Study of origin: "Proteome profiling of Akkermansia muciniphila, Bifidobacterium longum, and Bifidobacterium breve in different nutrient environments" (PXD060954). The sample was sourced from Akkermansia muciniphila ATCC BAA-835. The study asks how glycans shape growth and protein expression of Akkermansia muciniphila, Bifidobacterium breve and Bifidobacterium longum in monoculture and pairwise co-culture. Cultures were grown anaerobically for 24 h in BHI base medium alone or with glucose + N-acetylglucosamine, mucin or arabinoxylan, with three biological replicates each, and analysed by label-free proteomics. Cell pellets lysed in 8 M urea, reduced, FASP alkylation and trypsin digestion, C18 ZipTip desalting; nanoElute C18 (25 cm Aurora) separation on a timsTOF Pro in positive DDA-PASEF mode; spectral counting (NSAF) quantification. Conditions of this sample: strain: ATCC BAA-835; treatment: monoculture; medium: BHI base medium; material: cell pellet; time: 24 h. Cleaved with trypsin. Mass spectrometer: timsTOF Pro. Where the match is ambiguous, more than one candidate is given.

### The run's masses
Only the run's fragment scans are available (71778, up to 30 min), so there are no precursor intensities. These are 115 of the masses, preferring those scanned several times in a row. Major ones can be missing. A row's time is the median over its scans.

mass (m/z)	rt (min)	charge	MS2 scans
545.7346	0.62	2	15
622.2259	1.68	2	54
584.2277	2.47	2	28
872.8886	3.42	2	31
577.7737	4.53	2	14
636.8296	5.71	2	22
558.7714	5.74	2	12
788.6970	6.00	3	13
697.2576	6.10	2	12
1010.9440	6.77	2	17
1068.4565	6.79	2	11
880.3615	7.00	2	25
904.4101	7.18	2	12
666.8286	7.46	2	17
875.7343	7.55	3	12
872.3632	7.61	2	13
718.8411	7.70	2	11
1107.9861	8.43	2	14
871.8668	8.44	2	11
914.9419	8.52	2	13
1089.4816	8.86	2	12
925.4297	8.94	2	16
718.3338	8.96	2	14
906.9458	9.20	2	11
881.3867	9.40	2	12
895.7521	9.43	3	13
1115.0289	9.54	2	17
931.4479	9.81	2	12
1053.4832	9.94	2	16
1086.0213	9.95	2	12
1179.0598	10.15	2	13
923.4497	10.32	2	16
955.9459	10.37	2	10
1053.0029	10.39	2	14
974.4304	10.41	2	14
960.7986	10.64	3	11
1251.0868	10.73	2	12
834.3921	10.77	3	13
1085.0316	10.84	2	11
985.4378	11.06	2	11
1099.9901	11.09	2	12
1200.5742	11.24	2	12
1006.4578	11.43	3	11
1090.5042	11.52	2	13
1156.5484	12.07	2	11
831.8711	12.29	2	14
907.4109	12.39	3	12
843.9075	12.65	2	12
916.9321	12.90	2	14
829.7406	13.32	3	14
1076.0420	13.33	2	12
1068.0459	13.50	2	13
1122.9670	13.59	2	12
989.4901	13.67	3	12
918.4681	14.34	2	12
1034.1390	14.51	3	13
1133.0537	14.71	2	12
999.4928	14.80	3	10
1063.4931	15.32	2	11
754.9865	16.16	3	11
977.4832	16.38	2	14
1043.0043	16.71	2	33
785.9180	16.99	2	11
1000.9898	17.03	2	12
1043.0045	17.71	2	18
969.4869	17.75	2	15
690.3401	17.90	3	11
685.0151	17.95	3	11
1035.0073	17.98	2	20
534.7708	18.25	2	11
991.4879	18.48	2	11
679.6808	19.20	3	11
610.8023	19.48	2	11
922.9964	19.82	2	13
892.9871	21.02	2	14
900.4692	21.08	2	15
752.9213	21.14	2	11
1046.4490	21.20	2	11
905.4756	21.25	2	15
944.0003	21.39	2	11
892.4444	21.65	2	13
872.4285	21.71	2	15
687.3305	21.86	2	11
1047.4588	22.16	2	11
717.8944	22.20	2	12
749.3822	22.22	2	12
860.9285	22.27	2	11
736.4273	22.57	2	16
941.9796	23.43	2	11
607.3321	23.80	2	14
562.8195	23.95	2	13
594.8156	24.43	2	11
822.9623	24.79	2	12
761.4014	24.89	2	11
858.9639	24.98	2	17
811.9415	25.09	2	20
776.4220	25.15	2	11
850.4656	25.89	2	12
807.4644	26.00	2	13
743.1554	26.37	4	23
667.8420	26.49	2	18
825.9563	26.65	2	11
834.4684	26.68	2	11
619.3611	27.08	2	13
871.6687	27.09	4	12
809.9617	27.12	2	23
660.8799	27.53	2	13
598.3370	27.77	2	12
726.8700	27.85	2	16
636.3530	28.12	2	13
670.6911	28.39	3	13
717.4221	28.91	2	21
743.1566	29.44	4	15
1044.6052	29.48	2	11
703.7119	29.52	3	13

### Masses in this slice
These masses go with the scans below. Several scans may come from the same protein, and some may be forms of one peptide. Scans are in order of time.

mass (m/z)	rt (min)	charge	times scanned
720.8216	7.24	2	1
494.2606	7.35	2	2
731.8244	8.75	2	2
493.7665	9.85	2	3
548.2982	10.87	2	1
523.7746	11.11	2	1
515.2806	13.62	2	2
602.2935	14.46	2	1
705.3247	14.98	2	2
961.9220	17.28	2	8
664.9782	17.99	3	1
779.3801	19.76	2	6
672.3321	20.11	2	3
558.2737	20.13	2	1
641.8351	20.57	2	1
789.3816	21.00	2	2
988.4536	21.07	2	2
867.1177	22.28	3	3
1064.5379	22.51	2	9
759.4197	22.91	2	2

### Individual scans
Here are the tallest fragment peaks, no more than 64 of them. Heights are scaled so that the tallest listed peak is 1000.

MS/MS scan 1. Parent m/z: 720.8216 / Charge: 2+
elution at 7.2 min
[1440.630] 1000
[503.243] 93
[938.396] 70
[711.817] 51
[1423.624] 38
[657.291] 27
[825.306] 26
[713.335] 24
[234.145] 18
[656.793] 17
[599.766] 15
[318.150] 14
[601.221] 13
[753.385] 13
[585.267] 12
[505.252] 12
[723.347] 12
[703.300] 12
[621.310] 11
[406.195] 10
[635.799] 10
Call: GAGGQDDSHLPDGSK
Probability correct: 99%
Other contenders: none close
From: OmpA/MotB domain protein (Amuc_1512, B2ULE6)
Fragment matches: {"y2": 234.145, "y4": 406.195, "y5": 503.243, "y11^2+": 599.766, "b7": 601.221, "y13^2+": 656.793, "y13^2+ M+1": 657.291, "prec-H2O^2+": 711.817, "y7": 753.385, "b9": 825.306, "b10": 938.396, "prec": 1440.630}

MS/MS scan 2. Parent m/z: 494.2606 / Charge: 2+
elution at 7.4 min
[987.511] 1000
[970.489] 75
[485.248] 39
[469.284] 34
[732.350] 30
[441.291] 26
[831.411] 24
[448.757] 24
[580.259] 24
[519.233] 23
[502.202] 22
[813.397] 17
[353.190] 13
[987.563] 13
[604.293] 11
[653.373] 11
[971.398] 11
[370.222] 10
Call: RVNVPSC(cam)R
Probability correct: 99%
Other contenders: none close
From: AsmA-like C-terminal domain-containing protein (Amuc_1323, B2UKM4)
Fragment matches: {"b3-NH3": 353.190, "b3": 370.222, "a4": 441.291, "b4": 469.284, "prec-H2O^2+": 485.248, "y4-NH3": 502.202, "y4": 519.233, "b6": 653.373, "y6": 732.350, "b7": 813.397, "y7": 831.411, "prec": 987.511}

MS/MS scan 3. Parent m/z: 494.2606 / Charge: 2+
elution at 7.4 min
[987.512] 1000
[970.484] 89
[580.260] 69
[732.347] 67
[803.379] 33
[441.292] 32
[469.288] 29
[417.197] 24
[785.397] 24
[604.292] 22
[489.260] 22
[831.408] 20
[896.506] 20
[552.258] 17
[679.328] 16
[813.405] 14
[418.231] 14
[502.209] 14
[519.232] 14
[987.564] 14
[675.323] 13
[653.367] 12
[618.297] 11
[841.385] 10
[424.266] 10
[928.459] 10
Same precursor as scan 2 and at about the same time. The peaks in common include scan 2's b4, b6, b7, y4, y6 and y7.
Call: RVNVPSC(cam)R
Probability correct: 90%
Other contenders: none close
From: AsmA-like C-terminal domain-containing protein (Amuc_1323, B2UKM4)
Fragment matches: {"a4": 441.292, "b4": 469.288, "y4-NH3": 502.209, "y4": 519.232, "y5": 618.297, "b6": 653.367, "y6": 732.347, "b7": 813.405, "y7": 831.408, "prec": 987.512}

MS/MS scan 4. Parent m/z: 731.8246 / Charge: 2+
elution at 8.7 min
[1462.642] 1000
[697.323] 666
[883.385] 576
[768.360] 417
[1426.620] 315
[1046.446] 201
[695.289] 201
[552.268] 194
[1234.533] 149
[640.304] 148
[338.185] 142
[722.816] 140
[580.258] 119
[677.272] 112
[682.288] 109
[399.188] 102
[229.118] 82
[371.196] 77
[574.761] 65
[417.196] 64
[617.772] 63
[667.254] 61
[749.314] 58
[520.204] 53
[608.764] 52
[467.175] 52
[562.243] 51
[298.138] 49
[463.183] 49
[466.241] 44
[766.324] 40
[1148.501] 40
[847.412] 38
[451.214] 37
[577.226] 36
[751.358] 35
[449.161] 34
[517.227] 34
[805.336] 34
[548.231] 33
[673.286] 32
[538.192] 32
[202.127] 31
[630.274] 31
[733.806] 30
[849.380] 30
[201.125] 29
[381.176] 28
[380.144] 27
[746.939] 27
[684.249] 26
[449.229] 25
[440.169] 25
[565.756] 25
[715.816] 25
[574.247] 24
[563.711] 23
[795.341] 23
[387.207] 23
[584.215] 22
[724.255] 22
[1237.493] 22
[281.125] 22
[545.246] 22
Call: VESTYDAGSSQYR
Probability correct: 99%
Other contenders: none close
From: AsmA-like C-terminal domain-containing protein (Amuc_1323, B2UKM4)
Fragment matches: {"a2": 201.125, "b2": 229.118, "b3-H2O": 298.138, "y2": 338.185, "int TYD": 380.144, "b4-H2O": 399.188, "b4": 417.196, "y3": 466.241, "int STYD": 467.175, "a5": 552.268, "b5-H2O": 562.243, "y10^2+": 574.247, "b5": 580.258, "y11-H2O^2+": 608.764, "y11^2+": 617.772, "y5": 640.304, "y12-H2O^2+": 673.286, "b6-H2O": 677.272, "y12^2+": 682.288, "b6": 695.289, "y6": 697.323, "prec-H2O^2+": 722.816, "b7": 766.324, "y7": 768.360, "b8-H2O": 805.336, "y8": 883.385, "y9": 1046.446, "y11": 1234.533, "prec": 1462.642}

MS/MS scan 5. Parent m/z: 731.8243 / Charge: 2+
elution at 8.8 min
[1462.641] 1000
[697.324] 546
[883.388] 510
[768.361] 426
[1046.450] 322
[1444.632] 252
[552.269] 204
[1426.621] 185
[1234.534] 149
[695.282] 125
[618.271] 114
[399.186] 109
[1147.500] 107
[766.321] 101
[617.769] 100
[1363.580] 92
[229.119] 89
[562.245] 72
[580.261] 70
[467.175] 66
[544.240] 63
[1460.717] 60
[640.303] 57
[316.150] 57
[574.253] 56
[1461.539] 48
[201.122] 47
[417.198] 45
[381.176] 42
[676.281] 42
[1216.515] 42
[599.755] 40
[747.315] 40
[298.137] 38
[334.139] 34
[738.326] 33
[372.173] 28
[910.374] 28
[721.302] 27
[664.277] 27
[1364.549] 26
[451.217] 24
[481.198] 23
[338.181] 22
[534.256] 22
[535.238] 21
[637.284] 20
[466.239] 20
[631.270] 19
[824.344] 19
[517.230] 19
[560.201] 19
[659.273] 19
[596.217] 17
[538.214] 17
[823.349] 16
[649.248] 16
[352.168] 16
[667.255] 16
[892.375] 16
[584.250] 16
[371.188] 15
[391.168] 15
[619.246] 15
Same precursor as scan 4 and at about the same time. Shared peaks include that scan's y5, y6, y7, y8, y9, y10^2+, y11 and y11^2+.
Call: VESTYDAGSSQYR
Probability correct: 99%
Other contenders: none close
From: AsmA-like C-terminal domain-containing protein (Amuc_1323, B2UKM4)
Fragment matches: {"a2": 201.122, "b2": 229.119, "b3-H2O": 298.137, "b3": 316.150, "y2": 338.181, "b4-H2O": 399.186, "b4": 417.198, "y3": 466.239, "int STYD": 467.175, "a5": 552.269, "b5-H2O": 562.245, "y10^2+": 574.253, "b5": 580.261, "y11^2+": 617.769, "y11^2+ M+1": 618.271, "y5": 640.303, "b6": 695.282, "y6": 697.324, "a7": 738.326, "b7": 766.321, "y7": 768.361, "b8": 823.349, "y8": 883.388, "b9": 910.374, "y9": 1046.450, "y10": 1147.500, "y11-H2O": 1216.515, "y11": 1234.534, "y12": 1363.580, "prec": 1462.641}

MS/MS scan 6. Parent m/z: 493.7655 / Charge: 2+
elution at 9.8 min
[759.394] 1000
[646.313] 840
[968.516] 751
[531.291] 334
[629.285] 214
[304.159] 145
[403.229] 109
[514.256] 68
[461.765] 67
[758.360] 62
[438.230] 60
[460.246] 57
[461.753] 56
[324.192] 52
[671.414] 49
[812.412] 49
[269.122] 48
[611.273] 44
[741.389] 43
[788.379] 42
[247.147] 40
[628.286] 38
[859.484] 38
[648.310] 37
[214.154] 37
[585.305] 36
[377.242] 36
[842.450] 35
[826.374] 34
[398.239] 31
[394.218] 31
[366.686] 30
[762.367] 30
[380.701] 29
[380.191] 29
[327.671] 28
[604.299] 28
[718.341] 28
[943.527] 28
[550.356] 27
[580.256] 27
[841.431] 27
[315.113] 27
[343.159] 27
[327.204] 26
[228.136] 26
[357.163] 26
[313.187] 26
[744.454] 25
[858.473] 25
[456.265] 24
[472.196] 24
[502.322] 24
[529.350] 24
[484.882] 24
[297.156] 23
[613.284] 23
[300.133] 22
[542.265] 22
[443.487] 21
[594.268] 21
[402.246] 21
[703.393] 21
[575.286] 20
Call: QVIDQVER
Probability correct: 99%
Other contenders: none close
From: Cobyrinic acid ac-diamide synthase (Amuc_0079, B2ULD5)
Fragment matches: {"b2": 228.136, "y2": 304.159, "b3-NH3": 324.192, "int DQV": 343.159, "y3": 403.229, "b4-H2O": 438.230, "y4-NH3": 514.256, "y4": 531.291, "y5-NH3": 629.285, "y5": 646.313, "y6-H2O": 741.389, "y6": 759.394, "b7": 812.412, "y7-NH3": 841.431, "y7": 858.473}

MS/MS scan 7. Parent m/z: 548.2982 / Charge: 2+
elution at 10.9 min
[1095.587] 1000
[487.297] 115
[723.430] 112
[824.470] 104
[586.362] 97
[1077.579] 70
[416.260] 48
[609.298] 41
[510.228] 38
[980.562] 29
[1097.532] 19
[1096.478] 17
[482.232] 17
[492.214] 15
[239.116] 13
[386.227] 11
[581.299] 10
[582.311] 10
Call: DGVTHVAGLAR
Probability correct: 99%
Other contenders: none close
From: AsmA-like C-terminal domain-containing protein (Amuc_1323, B2UKM4)
Fragment matches: {"y4": 416.260, "a5": 482.232, "y5": 487.297, "b5-H2O": 492.214, "b5": 510.228, "a6": 581.299, "y6": 586.362, "b6": 609.298, "y7": 723.430, "y8": 824.470, "y10": 980.562, "prec": 1095.587}

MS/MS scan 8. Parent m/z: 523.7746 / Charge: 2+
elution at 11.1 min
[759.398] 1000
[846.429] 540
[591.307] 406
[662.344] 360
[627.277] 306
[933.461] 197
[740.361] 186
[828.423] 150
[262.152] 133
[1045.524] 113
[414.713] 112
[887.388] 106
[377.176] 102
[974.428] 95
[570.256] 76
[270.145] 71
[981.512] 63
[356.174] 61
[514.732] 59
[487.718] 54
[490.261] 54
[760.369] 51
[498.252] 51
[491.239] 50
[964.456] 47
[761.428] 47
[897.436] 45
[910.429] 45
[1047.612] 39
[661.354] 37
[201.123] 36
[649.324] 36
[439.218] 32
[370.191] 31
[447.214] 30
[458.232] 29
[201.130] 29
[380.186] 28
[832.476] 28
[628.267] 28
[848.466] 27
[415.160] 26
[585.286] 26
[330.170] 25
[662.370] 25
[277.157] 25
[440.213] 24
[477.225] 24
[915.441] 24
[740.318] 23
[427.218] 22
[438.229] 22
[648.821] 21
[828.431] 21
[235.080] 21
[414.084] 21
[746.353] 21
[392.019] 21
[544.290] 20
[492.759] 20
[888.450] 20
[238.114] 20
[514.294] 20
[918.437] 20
Call: no peptide assigned
Several fragments fit a peptide of similar m/z: ASM(ox)LGMYEK/2 at m/z 523.24, with y3 439.218, y4 570.256, y5 627.277, y6 740.361, y8 974.428

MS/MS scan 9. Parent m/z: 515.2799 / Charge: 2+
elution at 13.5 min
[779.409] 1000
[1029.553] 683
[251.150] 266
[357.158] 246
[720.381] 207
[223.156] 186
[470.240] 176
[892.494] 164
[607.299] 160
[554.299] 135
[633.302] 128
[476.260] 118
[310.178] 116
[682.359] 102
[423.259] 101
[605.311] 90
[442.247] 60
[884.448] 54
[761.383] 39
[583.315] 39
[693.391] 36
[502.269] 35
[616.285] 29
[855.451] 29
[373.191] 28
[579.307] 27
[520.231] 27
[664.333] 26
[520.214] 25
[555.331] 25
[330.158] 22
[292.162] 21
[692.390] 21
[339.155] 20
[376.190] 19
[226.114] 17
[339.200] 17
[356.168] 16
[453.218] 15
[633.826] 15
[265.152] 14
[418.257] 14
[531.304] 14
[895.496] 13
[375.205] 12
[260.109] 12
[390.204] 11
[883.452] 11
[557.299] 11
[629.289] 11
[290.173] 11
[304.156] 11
Call: HLPQMLYK
Probability correct: 99%
Other contenders: none close
From: Cobyrinic acid ac-diamide synthase (Amuc_0079, B2ULD5)
Fragment matches: {"a2": 223.156, "b2": 251.150, "y2-H2O": 292.162, "b5^2+": 304.156, "y2": 310.178, "int LPQ": 339.200, "int PQM": 357.158, "int QML": 373.191, "y6^2+": 390.204, "y3": 423.259, "int LPQM": 470.240, "b4": 476.260, "y4": 554.299, "a5": 579.307, "b5": 607.299, "int PQMLY": 633.302, "y5": 682.359, "a6": 692.390, "b6": 720.381, "y6": 779.409, "a7": 855.451, "b7": 883.452, "y7": 892.494, "prec": 1029.553}

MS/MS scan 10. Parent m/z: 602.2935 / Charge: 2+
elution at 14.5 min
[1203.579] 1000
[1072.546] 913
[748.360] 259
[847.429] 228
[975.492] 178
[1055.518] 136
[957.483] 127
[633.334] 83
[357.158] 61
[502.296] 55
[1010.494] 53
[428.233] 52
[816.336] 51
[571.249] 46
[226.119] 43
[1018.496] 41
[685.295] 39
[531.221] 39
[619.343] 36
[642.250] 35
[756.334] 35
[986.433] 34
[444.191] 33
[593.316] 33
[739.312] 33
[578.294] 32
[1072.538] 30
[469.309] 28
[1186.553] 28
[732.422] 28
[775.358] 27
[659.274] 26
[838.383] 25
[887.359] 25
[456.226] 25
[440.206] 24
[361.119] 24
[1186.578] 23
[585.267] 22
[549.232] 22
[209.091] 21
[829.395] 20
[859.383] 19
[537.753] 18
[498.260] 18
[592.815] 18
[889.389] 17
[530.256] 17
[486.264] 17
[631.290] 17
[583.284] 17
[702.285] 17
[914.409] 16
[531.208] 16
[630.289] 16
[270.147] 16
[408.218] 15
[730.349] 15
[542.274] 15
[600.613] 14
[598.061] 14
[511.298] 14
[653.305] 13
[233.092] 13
Call: MPQVDMNAVAK
Probability correct: 99%
Other contenders: none close
From: OmpA/MotB domain protein (Amuc_1512, B2ULE6)
Fragment matches: {"int PQ": 226.119, "b3": 357.158, "a4": 428.233, "b4": 456.226, "y5": 502.296, "b5": 571.249, "y6": 633.334, "int PQVDMN": 685.295, "b6": 702.285, "y7-H2O": 730.349, "y7": 748.360, "b7": 816.336, "y8": 847.429, "b8": 887.359, "y9-H2O": 957.483, "y9": 975.492, "b9": 986.433, "y10-NH3": 1055.518, "y10": 1072.546, "prec": 1203.579}

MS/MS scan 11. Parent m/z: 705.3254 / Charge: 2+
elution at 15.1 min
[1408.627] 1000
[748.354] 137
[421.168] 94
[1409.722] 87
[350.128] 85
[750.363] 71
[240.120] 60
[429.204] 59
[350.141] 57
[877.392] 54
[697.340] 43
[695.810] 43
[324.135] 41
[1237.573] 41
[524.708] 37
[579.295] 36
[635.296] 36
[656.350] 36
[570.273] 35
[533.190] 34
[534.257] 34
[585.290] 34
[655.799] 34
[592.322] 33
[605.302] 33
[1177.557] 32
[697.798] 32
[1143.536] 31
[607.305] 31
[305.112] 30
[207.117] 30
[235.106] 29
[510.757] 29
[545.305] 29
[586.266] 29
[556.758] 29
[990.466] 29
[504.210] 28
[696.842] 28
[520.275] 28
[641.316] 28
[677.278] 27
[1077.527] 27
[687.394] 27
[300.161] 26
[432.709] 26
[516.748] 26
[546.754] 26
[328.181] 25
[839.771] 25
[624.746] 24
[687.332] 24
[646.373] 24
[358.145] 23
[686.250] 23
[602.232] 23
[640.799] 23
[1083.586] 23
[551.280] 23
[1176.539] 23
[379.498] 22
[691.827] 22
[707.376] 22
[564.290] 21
Call: none found

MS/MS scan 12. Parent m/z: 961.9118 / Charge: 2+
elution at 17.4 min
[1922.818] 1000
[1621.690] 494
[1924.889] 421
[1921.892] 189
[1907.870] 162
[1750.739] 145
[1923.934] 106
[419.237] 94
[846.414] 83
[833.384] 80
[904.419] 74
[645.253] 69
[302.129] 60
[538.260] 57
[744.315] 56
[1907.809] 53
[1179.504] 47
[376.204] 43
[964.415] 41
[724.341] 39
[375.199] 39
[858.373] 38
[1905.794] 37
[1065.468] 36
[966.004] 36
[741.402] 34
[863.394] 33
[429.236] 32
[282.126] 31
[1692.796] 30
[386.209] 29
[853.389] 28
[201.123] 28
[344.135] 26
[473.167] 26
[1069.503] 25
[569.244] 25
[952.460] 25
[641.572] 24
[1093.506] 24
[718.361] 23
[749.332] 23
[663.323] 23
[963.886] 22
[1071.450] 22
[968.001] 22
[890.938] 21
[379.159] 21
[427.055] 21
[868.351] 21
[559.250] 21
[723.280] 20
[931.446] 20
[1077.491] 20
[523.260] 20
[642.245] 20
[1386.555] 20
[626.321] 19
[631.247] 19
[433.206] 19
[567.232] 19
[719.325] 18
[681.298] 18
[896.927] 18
Call: TAEPDMVNPDEWYNNK
Probability correct: 99%
Other contenders: none close
From: OmpA/MotB domain protein (Amuc_1512, B2ULE6)
Fragment matches: {"b3": 302.129, "y3": 375.199, "int EPDM": 473.167, "y4": 538.260, "b6": 645.253, "y5": 724.341, "b7": 744.315, "y6": 853.389, "b8": 858.373, "y8": 1065.468, "y9": 1179.504, "y13": 1621.690, "y14": 1750.739, "prec": 1922.818}

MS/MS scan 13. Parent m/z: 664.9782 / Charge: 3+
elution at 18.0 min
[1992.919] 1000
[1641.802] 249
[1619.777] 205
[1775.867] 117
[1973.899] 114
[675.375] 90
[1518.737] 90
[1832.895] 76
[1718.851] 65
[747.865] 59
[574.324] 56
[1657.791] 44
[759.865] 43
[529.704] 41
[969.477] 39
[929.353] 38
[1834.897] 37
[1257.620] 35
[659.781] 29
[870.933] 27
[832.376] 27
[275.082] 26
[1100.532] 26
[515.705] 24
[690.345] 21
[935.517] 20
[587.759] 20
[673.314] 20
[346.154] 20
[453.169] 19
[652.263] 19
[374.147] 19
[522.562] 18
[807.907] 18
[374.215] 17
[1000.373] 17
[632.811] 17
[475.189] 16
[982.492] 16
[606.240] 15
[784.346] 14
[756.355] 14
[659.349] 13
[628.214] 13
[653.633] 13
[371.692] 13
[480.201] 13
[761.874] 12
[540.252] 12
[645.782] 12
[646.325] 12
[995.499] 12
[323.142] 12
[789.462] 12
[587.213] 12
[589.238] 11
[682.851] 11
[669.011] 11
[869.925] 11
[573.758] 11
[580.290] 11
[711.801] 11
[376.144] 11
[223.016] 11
Call: C(cam)GGVTMEGHEFLTSLQAR
Probability correct: 99%
Other contenders: none close
From: AsmA-like C-terminal domain-containing protein (Amuc_1323, B2UKM4)
Fragment matches: {"b3": 275.082, "a4": 346.154, "b4": 374.147, "y3": 374.215, "int EGHE": 453.169, "b5": 475.189, "b10^2+": 529.704, "y5": 574.324, "b6": 606.240, "b12^2+": 659.781, "y6": 675.375, "y13^2+": 759.865, "b9": 929.353, "y8": 935.517, "y13": 1518.737, "y14": 1619.777, "y15": 1718.851, "y16": 1775.867, "y17": 1832.895, "prec": 1992.919}

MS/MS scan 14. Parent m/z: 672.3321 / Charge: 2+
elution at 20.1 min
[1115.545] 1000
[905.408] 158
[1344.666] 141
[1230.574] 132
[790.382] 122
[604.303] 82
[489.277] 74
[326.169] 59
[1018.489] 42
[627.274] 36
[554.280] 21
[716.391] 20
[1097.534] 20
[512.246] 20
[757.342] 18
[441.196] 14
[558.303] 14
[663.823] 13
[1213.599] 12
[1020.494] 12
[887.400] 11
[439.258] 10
Call: IDPLDWDGSGIR
Probability correct: 99%
Other contenders: none close
From: AsmA-like C-terminal domain-containing protein (Amuc_1323, B2UKM4)
Fragment matches: {"b3": 326.169, "b4": 439.258, "int DPLD": 441.196, "y5": 489.277, "int PLDW": 512.246, "b5": 554.280, "y6": 604.303, "int PLDWD": 627.274, "prec-NH3^2+": 663.823, "y7": 790.382, "y8-H2O": 887.400, "y8": 905.408, "y9": 1018.489, "y10-H2O": 1097.534, "y10": 1115.545, "y11": 1230.574}

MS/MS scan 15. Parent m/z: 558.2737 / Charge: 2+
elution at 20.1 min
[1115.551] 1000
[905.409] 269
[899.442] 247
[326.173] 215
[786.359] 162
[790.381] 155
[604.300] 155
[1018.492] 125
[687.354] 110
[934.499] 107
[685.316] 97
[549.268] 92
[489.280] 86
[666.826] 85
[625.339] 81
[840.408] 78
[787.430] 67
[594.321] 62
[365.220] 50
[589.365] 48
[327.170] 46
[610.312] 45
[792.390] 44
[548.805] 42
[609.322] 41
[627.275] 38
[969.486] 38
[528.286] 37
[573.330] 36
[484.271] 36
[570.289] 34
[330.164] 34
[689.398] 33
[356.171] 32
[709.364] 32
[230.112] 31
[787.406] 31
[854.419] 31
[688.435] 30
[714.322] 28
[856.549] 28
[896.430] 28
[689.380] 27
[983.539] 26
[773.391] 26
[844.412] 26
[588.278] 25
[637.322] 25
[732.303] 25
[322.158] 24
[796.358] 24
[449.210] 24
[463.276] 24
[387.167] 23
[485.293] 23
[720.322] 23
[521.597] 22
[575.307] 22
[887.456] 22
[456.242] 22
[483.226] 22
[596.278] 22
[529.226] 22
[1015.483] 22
Relative to scan 14, this peptide measures about 228.12 Da lighter. Recurring here: that scan's y5, y6, y7, y8 and y9.
Call: PLDWDGSGIR
Probability correct: 99%
Other contenders: none close
From: AsmA-like C-terminal domain-containing protein (Amuc_1323, B2UKM4)
Fragment matches: {"b3": 326.173, "y5": 489.280, "prec-H2O^2+": 549.268, "y6": 604.300, "b5": 627.275, "y7": 790.381, "y8": 905.409, "y9": 1018.492, "prec": 1115.551}

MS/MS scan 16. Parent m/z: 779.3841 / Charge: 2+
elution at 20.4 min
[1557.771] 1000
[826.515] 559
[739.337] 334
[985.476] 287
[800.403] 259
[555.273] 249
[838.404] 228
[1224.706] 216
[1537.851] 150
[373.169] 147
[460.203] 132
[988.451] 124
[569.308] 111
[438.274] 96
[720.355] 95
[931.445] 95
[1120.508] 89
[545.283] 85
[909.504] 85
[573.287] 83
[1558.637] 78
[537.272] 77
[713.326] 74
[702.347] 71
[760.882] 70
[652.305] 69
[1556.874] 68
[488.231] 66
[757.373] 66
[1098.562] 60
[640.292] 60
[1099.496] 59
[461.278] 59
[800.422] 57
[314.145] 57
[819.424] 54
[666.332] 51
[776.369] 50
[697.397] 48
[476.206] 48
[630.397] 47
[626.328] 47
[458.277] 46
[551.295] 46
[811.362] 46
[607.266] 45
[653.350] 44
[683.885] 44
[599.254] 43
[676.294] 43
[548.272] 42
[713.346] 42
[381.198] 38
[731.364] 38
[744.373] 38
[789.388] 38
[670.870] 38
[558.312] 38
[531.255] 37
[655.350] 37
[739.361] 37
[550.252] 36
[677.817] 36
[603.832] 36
Call: GSIDSLFVSYGEAGR
Probability correct: 90%
Other contenders: none close
From: AsmA-like C-terminal domain-containing protein (Amuc_1323, B2UKM4)
Fragment matches: {"b4": 373.169, "b5": 460.203, "b6-H2O": 555.273, "b6": 573.287, "y6": 652.305, "b7-H2O": 702.347, "b7": 720.355, "y7": 739.337, "b8": 819.424, "y8": 838.404, "y9": 985.476, "y10": 1098.562}

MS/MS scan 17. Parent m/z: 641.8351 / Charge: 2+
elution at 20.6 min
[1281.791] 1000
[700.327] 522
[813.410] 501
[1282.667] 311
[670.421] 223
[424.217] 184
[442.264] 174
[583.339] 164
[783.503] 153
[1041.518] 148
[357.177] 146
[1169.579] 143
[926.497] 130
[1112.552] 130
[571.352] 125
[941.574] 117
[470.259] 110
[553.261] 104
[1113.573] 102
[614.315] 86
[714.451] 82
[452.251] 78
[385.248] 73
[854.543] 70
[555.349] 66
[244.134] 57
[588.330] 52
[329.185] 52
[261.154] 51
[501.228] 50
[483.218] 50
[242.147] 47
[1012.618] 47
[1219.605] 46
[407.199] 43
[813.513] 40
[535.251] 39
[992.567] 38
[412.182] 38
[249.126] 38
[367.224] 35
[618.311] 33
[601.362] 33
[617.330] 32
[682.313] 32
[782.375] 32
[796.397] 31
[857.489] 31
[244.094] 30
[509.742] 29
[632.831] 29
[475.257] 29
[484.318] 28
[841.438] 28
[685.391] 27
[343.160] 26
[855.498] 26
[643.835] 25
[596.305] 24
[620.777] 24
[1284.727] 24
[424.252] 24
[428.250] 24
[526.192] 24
Call: LGADLLFEYNK
Probability correct: 99%
Other contenders: none close
From: OmpA/MotB domain protein (Amuc_1512, B2ULE6)
Fragment matches: {"b3": 242.147, "y2": 261.154, "b4": 357.177, "y3": 424.217, "a5": 442.264, "b5-H2O": 452.251, "b5": 470.259, "y4-H2O": 535.251, "y4": 553.261, "a6": 555.349, "b6": 583.339, "prec-H2O^2+": 632.831, "y5-H2O": 682.313, "y5": 700.327, "y6": 813.410, "b8-H2O": 841.438, "y7": 926.497, "y8": 1041.518, "y9": 1112.552, "y10": 1169.579, "prec": 1282.667}
Probably co-isolated: DGVASALVSVPLR/2 at m/z 642.37, with b4 343.160, y4 484.318, b6 501.228, y5 571.352, b7 614.315, y6 670.421, y7 783.503, y8 854.543, y9 941.574

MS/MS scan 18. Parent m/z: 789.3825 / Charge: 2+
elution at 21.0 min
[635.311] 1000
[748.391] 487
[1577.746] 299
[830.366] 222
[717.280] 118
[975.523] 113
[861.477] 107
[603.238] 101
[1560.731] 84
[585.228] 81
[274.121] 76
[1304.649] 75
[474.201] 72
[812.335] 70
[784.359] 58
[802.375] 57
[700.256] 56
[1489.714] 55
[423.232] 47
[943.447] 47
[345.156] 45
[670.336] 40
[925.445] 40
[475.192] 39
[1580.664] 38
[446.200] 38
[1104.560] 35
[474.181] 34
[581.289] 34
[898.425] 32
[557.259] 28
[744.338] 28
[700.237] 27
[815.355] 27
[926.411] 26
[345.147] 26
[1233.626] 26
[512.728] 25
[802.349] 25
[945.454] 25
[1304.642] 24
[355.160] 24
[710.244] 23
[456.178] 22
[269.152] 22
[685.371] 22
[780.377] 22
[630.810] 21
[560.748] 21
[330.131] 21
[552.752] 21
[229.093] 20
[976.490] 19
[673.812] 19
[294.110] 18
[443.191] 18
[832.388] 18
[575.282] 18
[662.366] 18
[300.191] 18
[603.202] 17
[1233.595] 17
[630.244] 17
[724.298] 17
Call: SWAEENILPDTFR
Probability correct: 99%
Other contenders: none close
From: AsmA-like C-terminal domain-containing protein (Amuc_1323, B2UKM4)
Fragment matches: {"b2": 274.121, "int AEE": 330.131, "b3": 345.156, "y3": 423.232, "a4": 446.200, "b4": 474.201, "b5-H2O": 585.228, "b5": 603.238, "y5": 635.311, "b6-NH3": 700.256, "b6": 717.280, "y6": 748.391, "prec-H2O^2+": 780.377, "b7": 830.366, "y7": 861.477, "b8-H2O": 925.445, "b8-NH3": 926.411, "b8": 943.447, "y8": 975.523, "y9": 1104.560, "y11": 1304.649, "prec": 1577.746}

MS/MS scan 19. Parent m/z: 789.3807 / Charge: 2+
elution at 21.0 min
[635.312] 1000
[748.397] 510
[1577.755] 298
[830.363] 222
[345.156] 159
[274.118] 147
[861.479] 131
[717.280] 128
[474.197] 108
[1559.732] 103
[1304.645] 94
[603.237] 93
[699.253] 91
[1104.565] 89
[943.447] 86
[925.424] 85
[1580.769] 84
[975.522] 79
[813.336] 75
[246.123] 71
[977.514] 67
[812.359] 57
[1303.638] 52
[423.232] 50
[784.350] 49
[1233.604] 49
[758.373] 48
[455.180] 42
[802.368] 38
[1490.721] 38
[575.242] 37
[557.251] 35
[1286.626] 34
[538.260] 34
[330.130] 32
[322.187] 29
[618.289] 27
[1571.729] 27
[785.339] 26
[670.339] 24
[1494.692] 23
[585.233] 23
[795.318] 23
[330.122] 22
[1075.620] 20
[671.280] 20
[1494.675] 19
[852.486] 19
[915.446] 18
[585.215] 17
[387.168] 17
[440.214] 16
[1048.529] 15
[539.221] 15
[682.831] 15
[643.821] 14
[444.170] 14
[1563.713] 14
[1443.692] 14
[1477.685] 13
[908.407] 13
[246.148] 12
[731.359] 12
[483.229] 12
Same precursor as scan 18 and at about the same time. Recurring here: scan 18's b8, y3, y5, y6, y7, y8, y9 and y11.
Call: SWAEENILPDTFR
Probability correct: 99%
Other contenders: none close
From: AsmA-like C-terminal domain-containing protein (Amuc_1323, B2UKM4)
Fragment matches: {"a2": 246.123, "b2": 274.118, "y2": 322.187, "int AEE": 330.130, "b3": 345.156, "int WAE": 387.168, "y3": 423.232, "int AEEN": 444.170, "b4": 474.197, "y4": 538.260, "a5": 575.242, "b5-H2O": 585.233, "b5": 603.237, "y5-NH3": 618.289, "y5": 635.312, "y11-H2O^2+": 643.821, "b6": 717.280, "y6": 748.397, "a7": 802.368, "b7-H2O": 812.359, "b7-NH3": 813.336, "b7": 830.363, "y7": 861.479, "b8": 943.447, "y8": 975.522, "y9": 1104.565, "y10": 1233.604, "y11-H2O": 1286.626, "y11": 1304.645, "y12": 1490.721, "prec": 1577.755}

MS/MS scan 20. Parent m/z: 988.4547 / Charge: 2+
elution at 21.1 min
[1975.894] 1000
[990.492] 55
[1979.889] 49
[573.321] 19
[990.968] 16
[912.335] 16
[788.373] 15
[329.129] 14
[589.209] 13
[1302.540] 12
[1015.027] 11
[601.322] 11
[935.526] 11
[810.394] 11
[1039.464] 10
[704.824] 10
Call: C(pyrocam)GGVTMEGHEFLTSLQAR
Probability correct: 35%
Other contenders: none close
From: AsmA-like C-terminal domain-containing protein (Amuc_1323, B2UKM4), if the peptide is right
Fragment matches: {"b6": 589.209, "y10^2+": 601.322, "y14^2+": 810.394, "b9": 912.335, "y8": 935.526, "prec": 1975.894}

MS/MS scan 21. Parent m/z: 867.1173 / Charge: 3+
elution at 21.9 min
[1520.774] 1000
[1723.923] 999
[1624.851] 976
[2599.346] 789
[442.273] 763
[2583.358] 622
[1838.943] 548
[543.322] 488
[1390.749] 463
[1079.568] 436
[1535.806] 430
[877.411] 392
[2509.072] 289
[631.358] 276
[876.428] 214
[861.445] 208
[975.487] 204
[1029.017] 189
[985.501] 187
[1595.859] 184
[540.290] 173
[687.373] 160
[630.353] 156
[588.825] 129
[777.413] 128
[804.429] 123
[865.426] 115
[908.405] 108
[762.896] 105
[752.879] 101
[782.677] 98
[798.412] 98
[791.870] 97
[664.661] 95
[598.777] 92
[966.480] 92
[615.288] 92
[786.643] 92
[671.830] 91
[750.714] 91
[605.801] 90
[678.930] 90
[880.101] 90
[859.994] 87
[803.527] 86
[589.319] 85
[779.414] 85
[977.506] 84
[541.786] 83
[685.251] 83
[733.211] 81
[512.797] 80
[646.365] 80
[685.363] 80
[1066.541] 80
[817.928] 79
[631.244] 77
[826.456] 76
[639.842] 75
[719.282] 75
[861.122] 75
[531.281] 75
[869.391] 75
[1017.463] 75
Call: KPGEEIPAGSLPLTYAVDMSTPVAR
Probability correct: 90%
Other contenders: none close
From: OmpA/MotB domain protein (Amuc_1512, B2ULE6)
Fragment matches: {"y4": 442.273, "b11-H2O^2+": 531.281, "b11^2+": 540.290, "y5": 543.322, "y6": 630.353, "b14-NH3^2+": 687.373, "b15^2+": 777.413, "b8-H2O": 804.429, "prec-H2O^3+": 861.122, "prec-NH3^3+": 861.445, "y8": 876.428, "b10": 966.480, "y9": 975.487, "b19^2+": 985.501, "b20^2+": 1029.017, "b11": 1079.568, "b14": 1390.749, "y14": 1520.774, "b15-H2O": 1535.806, "b16": 1624.851, "b17": 1723.923, "b18": 1838.943, "prec": 2599.346}

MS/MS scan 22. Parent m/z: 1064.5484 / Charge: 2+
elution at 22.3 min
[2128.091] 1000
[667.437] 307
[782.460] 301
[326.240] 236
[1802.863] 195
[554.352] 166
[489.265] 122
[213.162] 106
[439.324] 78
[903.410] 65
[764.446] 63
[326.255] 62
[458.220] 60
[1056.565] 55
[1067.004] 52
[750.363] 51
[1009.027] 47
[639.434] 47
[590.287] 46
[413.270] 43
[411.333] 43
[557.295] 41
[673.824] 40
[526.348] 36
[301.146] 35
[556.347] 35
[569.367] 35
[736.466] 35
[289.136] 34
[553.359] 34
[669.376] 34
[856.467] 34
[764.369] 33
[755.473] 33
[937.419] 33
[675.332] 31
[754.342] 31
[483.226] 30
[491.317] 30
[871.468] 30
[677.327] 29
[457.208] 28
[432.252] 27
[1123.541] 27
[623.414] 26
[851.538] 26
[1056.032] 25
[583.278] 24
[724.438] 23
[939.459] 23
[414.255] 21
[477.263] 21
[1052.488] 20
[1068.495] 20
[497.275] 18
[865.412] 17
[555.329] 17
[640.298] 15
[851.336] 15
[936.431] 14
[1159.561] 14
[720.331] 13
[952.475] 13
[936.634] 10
Call: ILVIDLDPQANATSGMGIDGK
Probability correct: 99%
Other contenders: none close
From: Cobyrinic acid ac-diamide synthase (Amuc_0079, B2ULD5)
Fragment matches: {"y3-H2O": 301.146, "b3": 326.240, "a4": 411.333, "y4": 432.252, "b4": 439.324, "y5": 489.265, "b5": 554.352, "int PQANAT": 583.278, "b6": 667.437, "y14^2+": 673.824, "y7": 677.327, "y8": 764.369, "b7-H2O": 764.446, "b7": 782.460, "y9": 865.412, "y10": 936.431, "prec-NH3^2+": 1056.032, "y18": 1802.863, "prec": 2128.091}

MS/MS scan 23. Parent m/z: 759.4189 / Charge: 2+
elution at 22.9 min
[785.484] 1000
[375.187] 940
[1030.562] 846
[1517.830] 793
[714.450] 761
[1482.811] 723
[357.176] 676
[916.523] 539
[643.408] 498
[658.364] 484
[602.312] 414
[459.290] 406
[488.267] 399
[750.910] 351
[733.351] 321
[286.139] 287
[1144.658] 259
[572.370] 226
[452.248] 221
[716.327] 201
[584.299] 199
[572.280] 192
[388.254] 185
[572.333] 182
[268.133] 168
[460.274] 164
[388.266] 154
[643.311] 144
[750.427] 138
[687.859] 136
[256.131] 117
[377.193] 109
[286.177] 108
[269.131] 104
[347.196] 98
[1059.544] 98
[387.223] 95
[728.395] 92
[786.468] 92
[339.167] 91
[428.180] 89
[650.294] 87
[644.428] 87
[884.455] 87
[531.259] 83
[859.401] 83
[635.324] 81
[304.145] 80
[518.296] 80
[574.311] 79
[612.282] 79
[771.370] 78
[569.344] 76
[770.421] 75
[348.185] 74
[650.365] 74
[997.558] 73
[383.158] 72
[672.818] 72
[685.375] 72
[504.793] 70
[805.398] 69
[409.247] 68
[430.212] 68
Call: TTTAINMAAALAQLK
Probability correct: 99%
Other contenders: none close
From: Cobyrinic acid ac-diamide synthase (Amuc_0079, B2ULD5)
Fragment matches: {"b3-H2O": 286.139, "int TAI": 286.177, "b3": 304.145, "b4-H2O": 357.176, "b4": 375.187, "int TTAI": 387.223, "y3": 388.254, "int AINM": 430.212, "y4": 459.290, "a5": 460.274, "b5": 488.267, "y11^2+": 572.333, "y5": 572.370, "b6-H2O": 584.299, "b6": 602.312, "y6": 643.408, "y13^2+": 658.364, "y7": 714.450, "b7-NH3": 716.327, "b7": 733.351, "prec-NH3^2+": 750.910, "y8": 785.484, "y9": 916.523, "y10": 1030.562, "b11": 1059.544, "prec": 1517.830}

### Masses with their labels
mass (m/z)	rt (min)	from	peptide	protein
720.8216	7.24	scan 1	GAGGQDDSHLPDGSK	OmpA/MotB domain protein (B2ULE6)
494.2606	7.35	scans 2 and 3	RVNVPSC(cam)R	AsmA-like C-terminal domain-containing protein (B2UKM4)
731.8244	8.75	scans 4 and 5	VESTYDAGSSQYR	AsmA-like C-terminal domain-containing protein (B2UKM4)
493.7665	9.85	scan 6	QVIDQVER	Cobyrinic acid ac-diamide synthase (B2ULD5)
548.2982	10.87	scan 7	DGVTHVAGLAR	AsmA-like C-terminal domain-containing protein (B2UKM4)
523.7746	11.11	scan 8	no label	-
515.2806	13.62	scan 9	HLPQMLYK	Cobyrinic acid ac-diamide synthase (B2ULD5)
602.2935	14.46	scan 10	MPQVDMNAVAK	OmpA/MotB domain protein (B2ULE6)
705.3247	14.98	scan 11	no label	-
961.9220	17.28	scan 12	TAEPDMVNPDEWYNNK	OmpA/MotB domain protein (B2ULE6)
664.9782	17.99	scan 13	C(cam)GGVTMEGHEFLTSLQAR	AsmA-like C-terminal domain-containing protein (B2UKM4)
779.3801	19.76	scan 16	GSIDSLFVSYGEAGR	AsmA-like C-terminal domain-containing protein (B2UKM4)
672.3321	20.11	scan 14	IDPLDWDGSGIR	AsmA-like C-terminal domain-containing protein (B2UKM4)
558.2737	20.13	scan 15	PLDWDGSGIR	AsmA-like C-terminal domain-containing protein (B2UKM4)
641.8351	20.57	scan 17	LGADLLFEYNK	OmpA/MotB domain protein (B2ULE6)
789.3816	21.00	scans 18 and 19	SWAEENILPDTFR	AsmA-like C-terminal domain-containing protein (B2UKM4)
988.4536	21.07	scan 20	C(pyrocam)GGVTMEGHEFLTSLQAR (only a guess)	AsmA-like C-terminal domain-containing protein (B2UKM4), if the peptide is right
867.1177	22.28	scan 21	KPGEEIPAGSLPLTYAVDMSTPVAR	OmpA/MotB domain protein (B2ULE6)
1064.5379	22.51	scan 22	ILVIDLDPQANATSGMGIDGK	Cobyrinic acid ac-diamide synthase (B2ULD5)
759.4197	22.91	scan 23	TTTAINMAAALAQLK	Cobyrinic acid ac-diamide synthase (B2ULD5)

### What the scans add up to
- Scans 1, 10, 12, 17 and 21: 5 peptides of OmpA/MotB domain protein (Amuc_1512, B2ULE6). These scans cover residues 156-166, 188-203, 206-220, 240-250 and 355-379 of its 478 residues.
- Scans 2, 3, 4, 5, 7, 13, 14, 15, 16, 18 and 19: 8 peptides of AsmA-like C-terminal domain-containing protein (Amuc_1323, B2UKM4). These scans cover residues 72-101, 147-159, 163-177, 186-198, 231-238 and 298-308 of its 519 residues. Scan 20 may belong here too.
- Scans 6, 9, 22 and 23: 4 peptides of Cobyrinic acid ac-diamide synthase (Amuc_0079, B2ULD5). These scans cover residues 16-30, 33-53 and 196-211 of its 256 residues.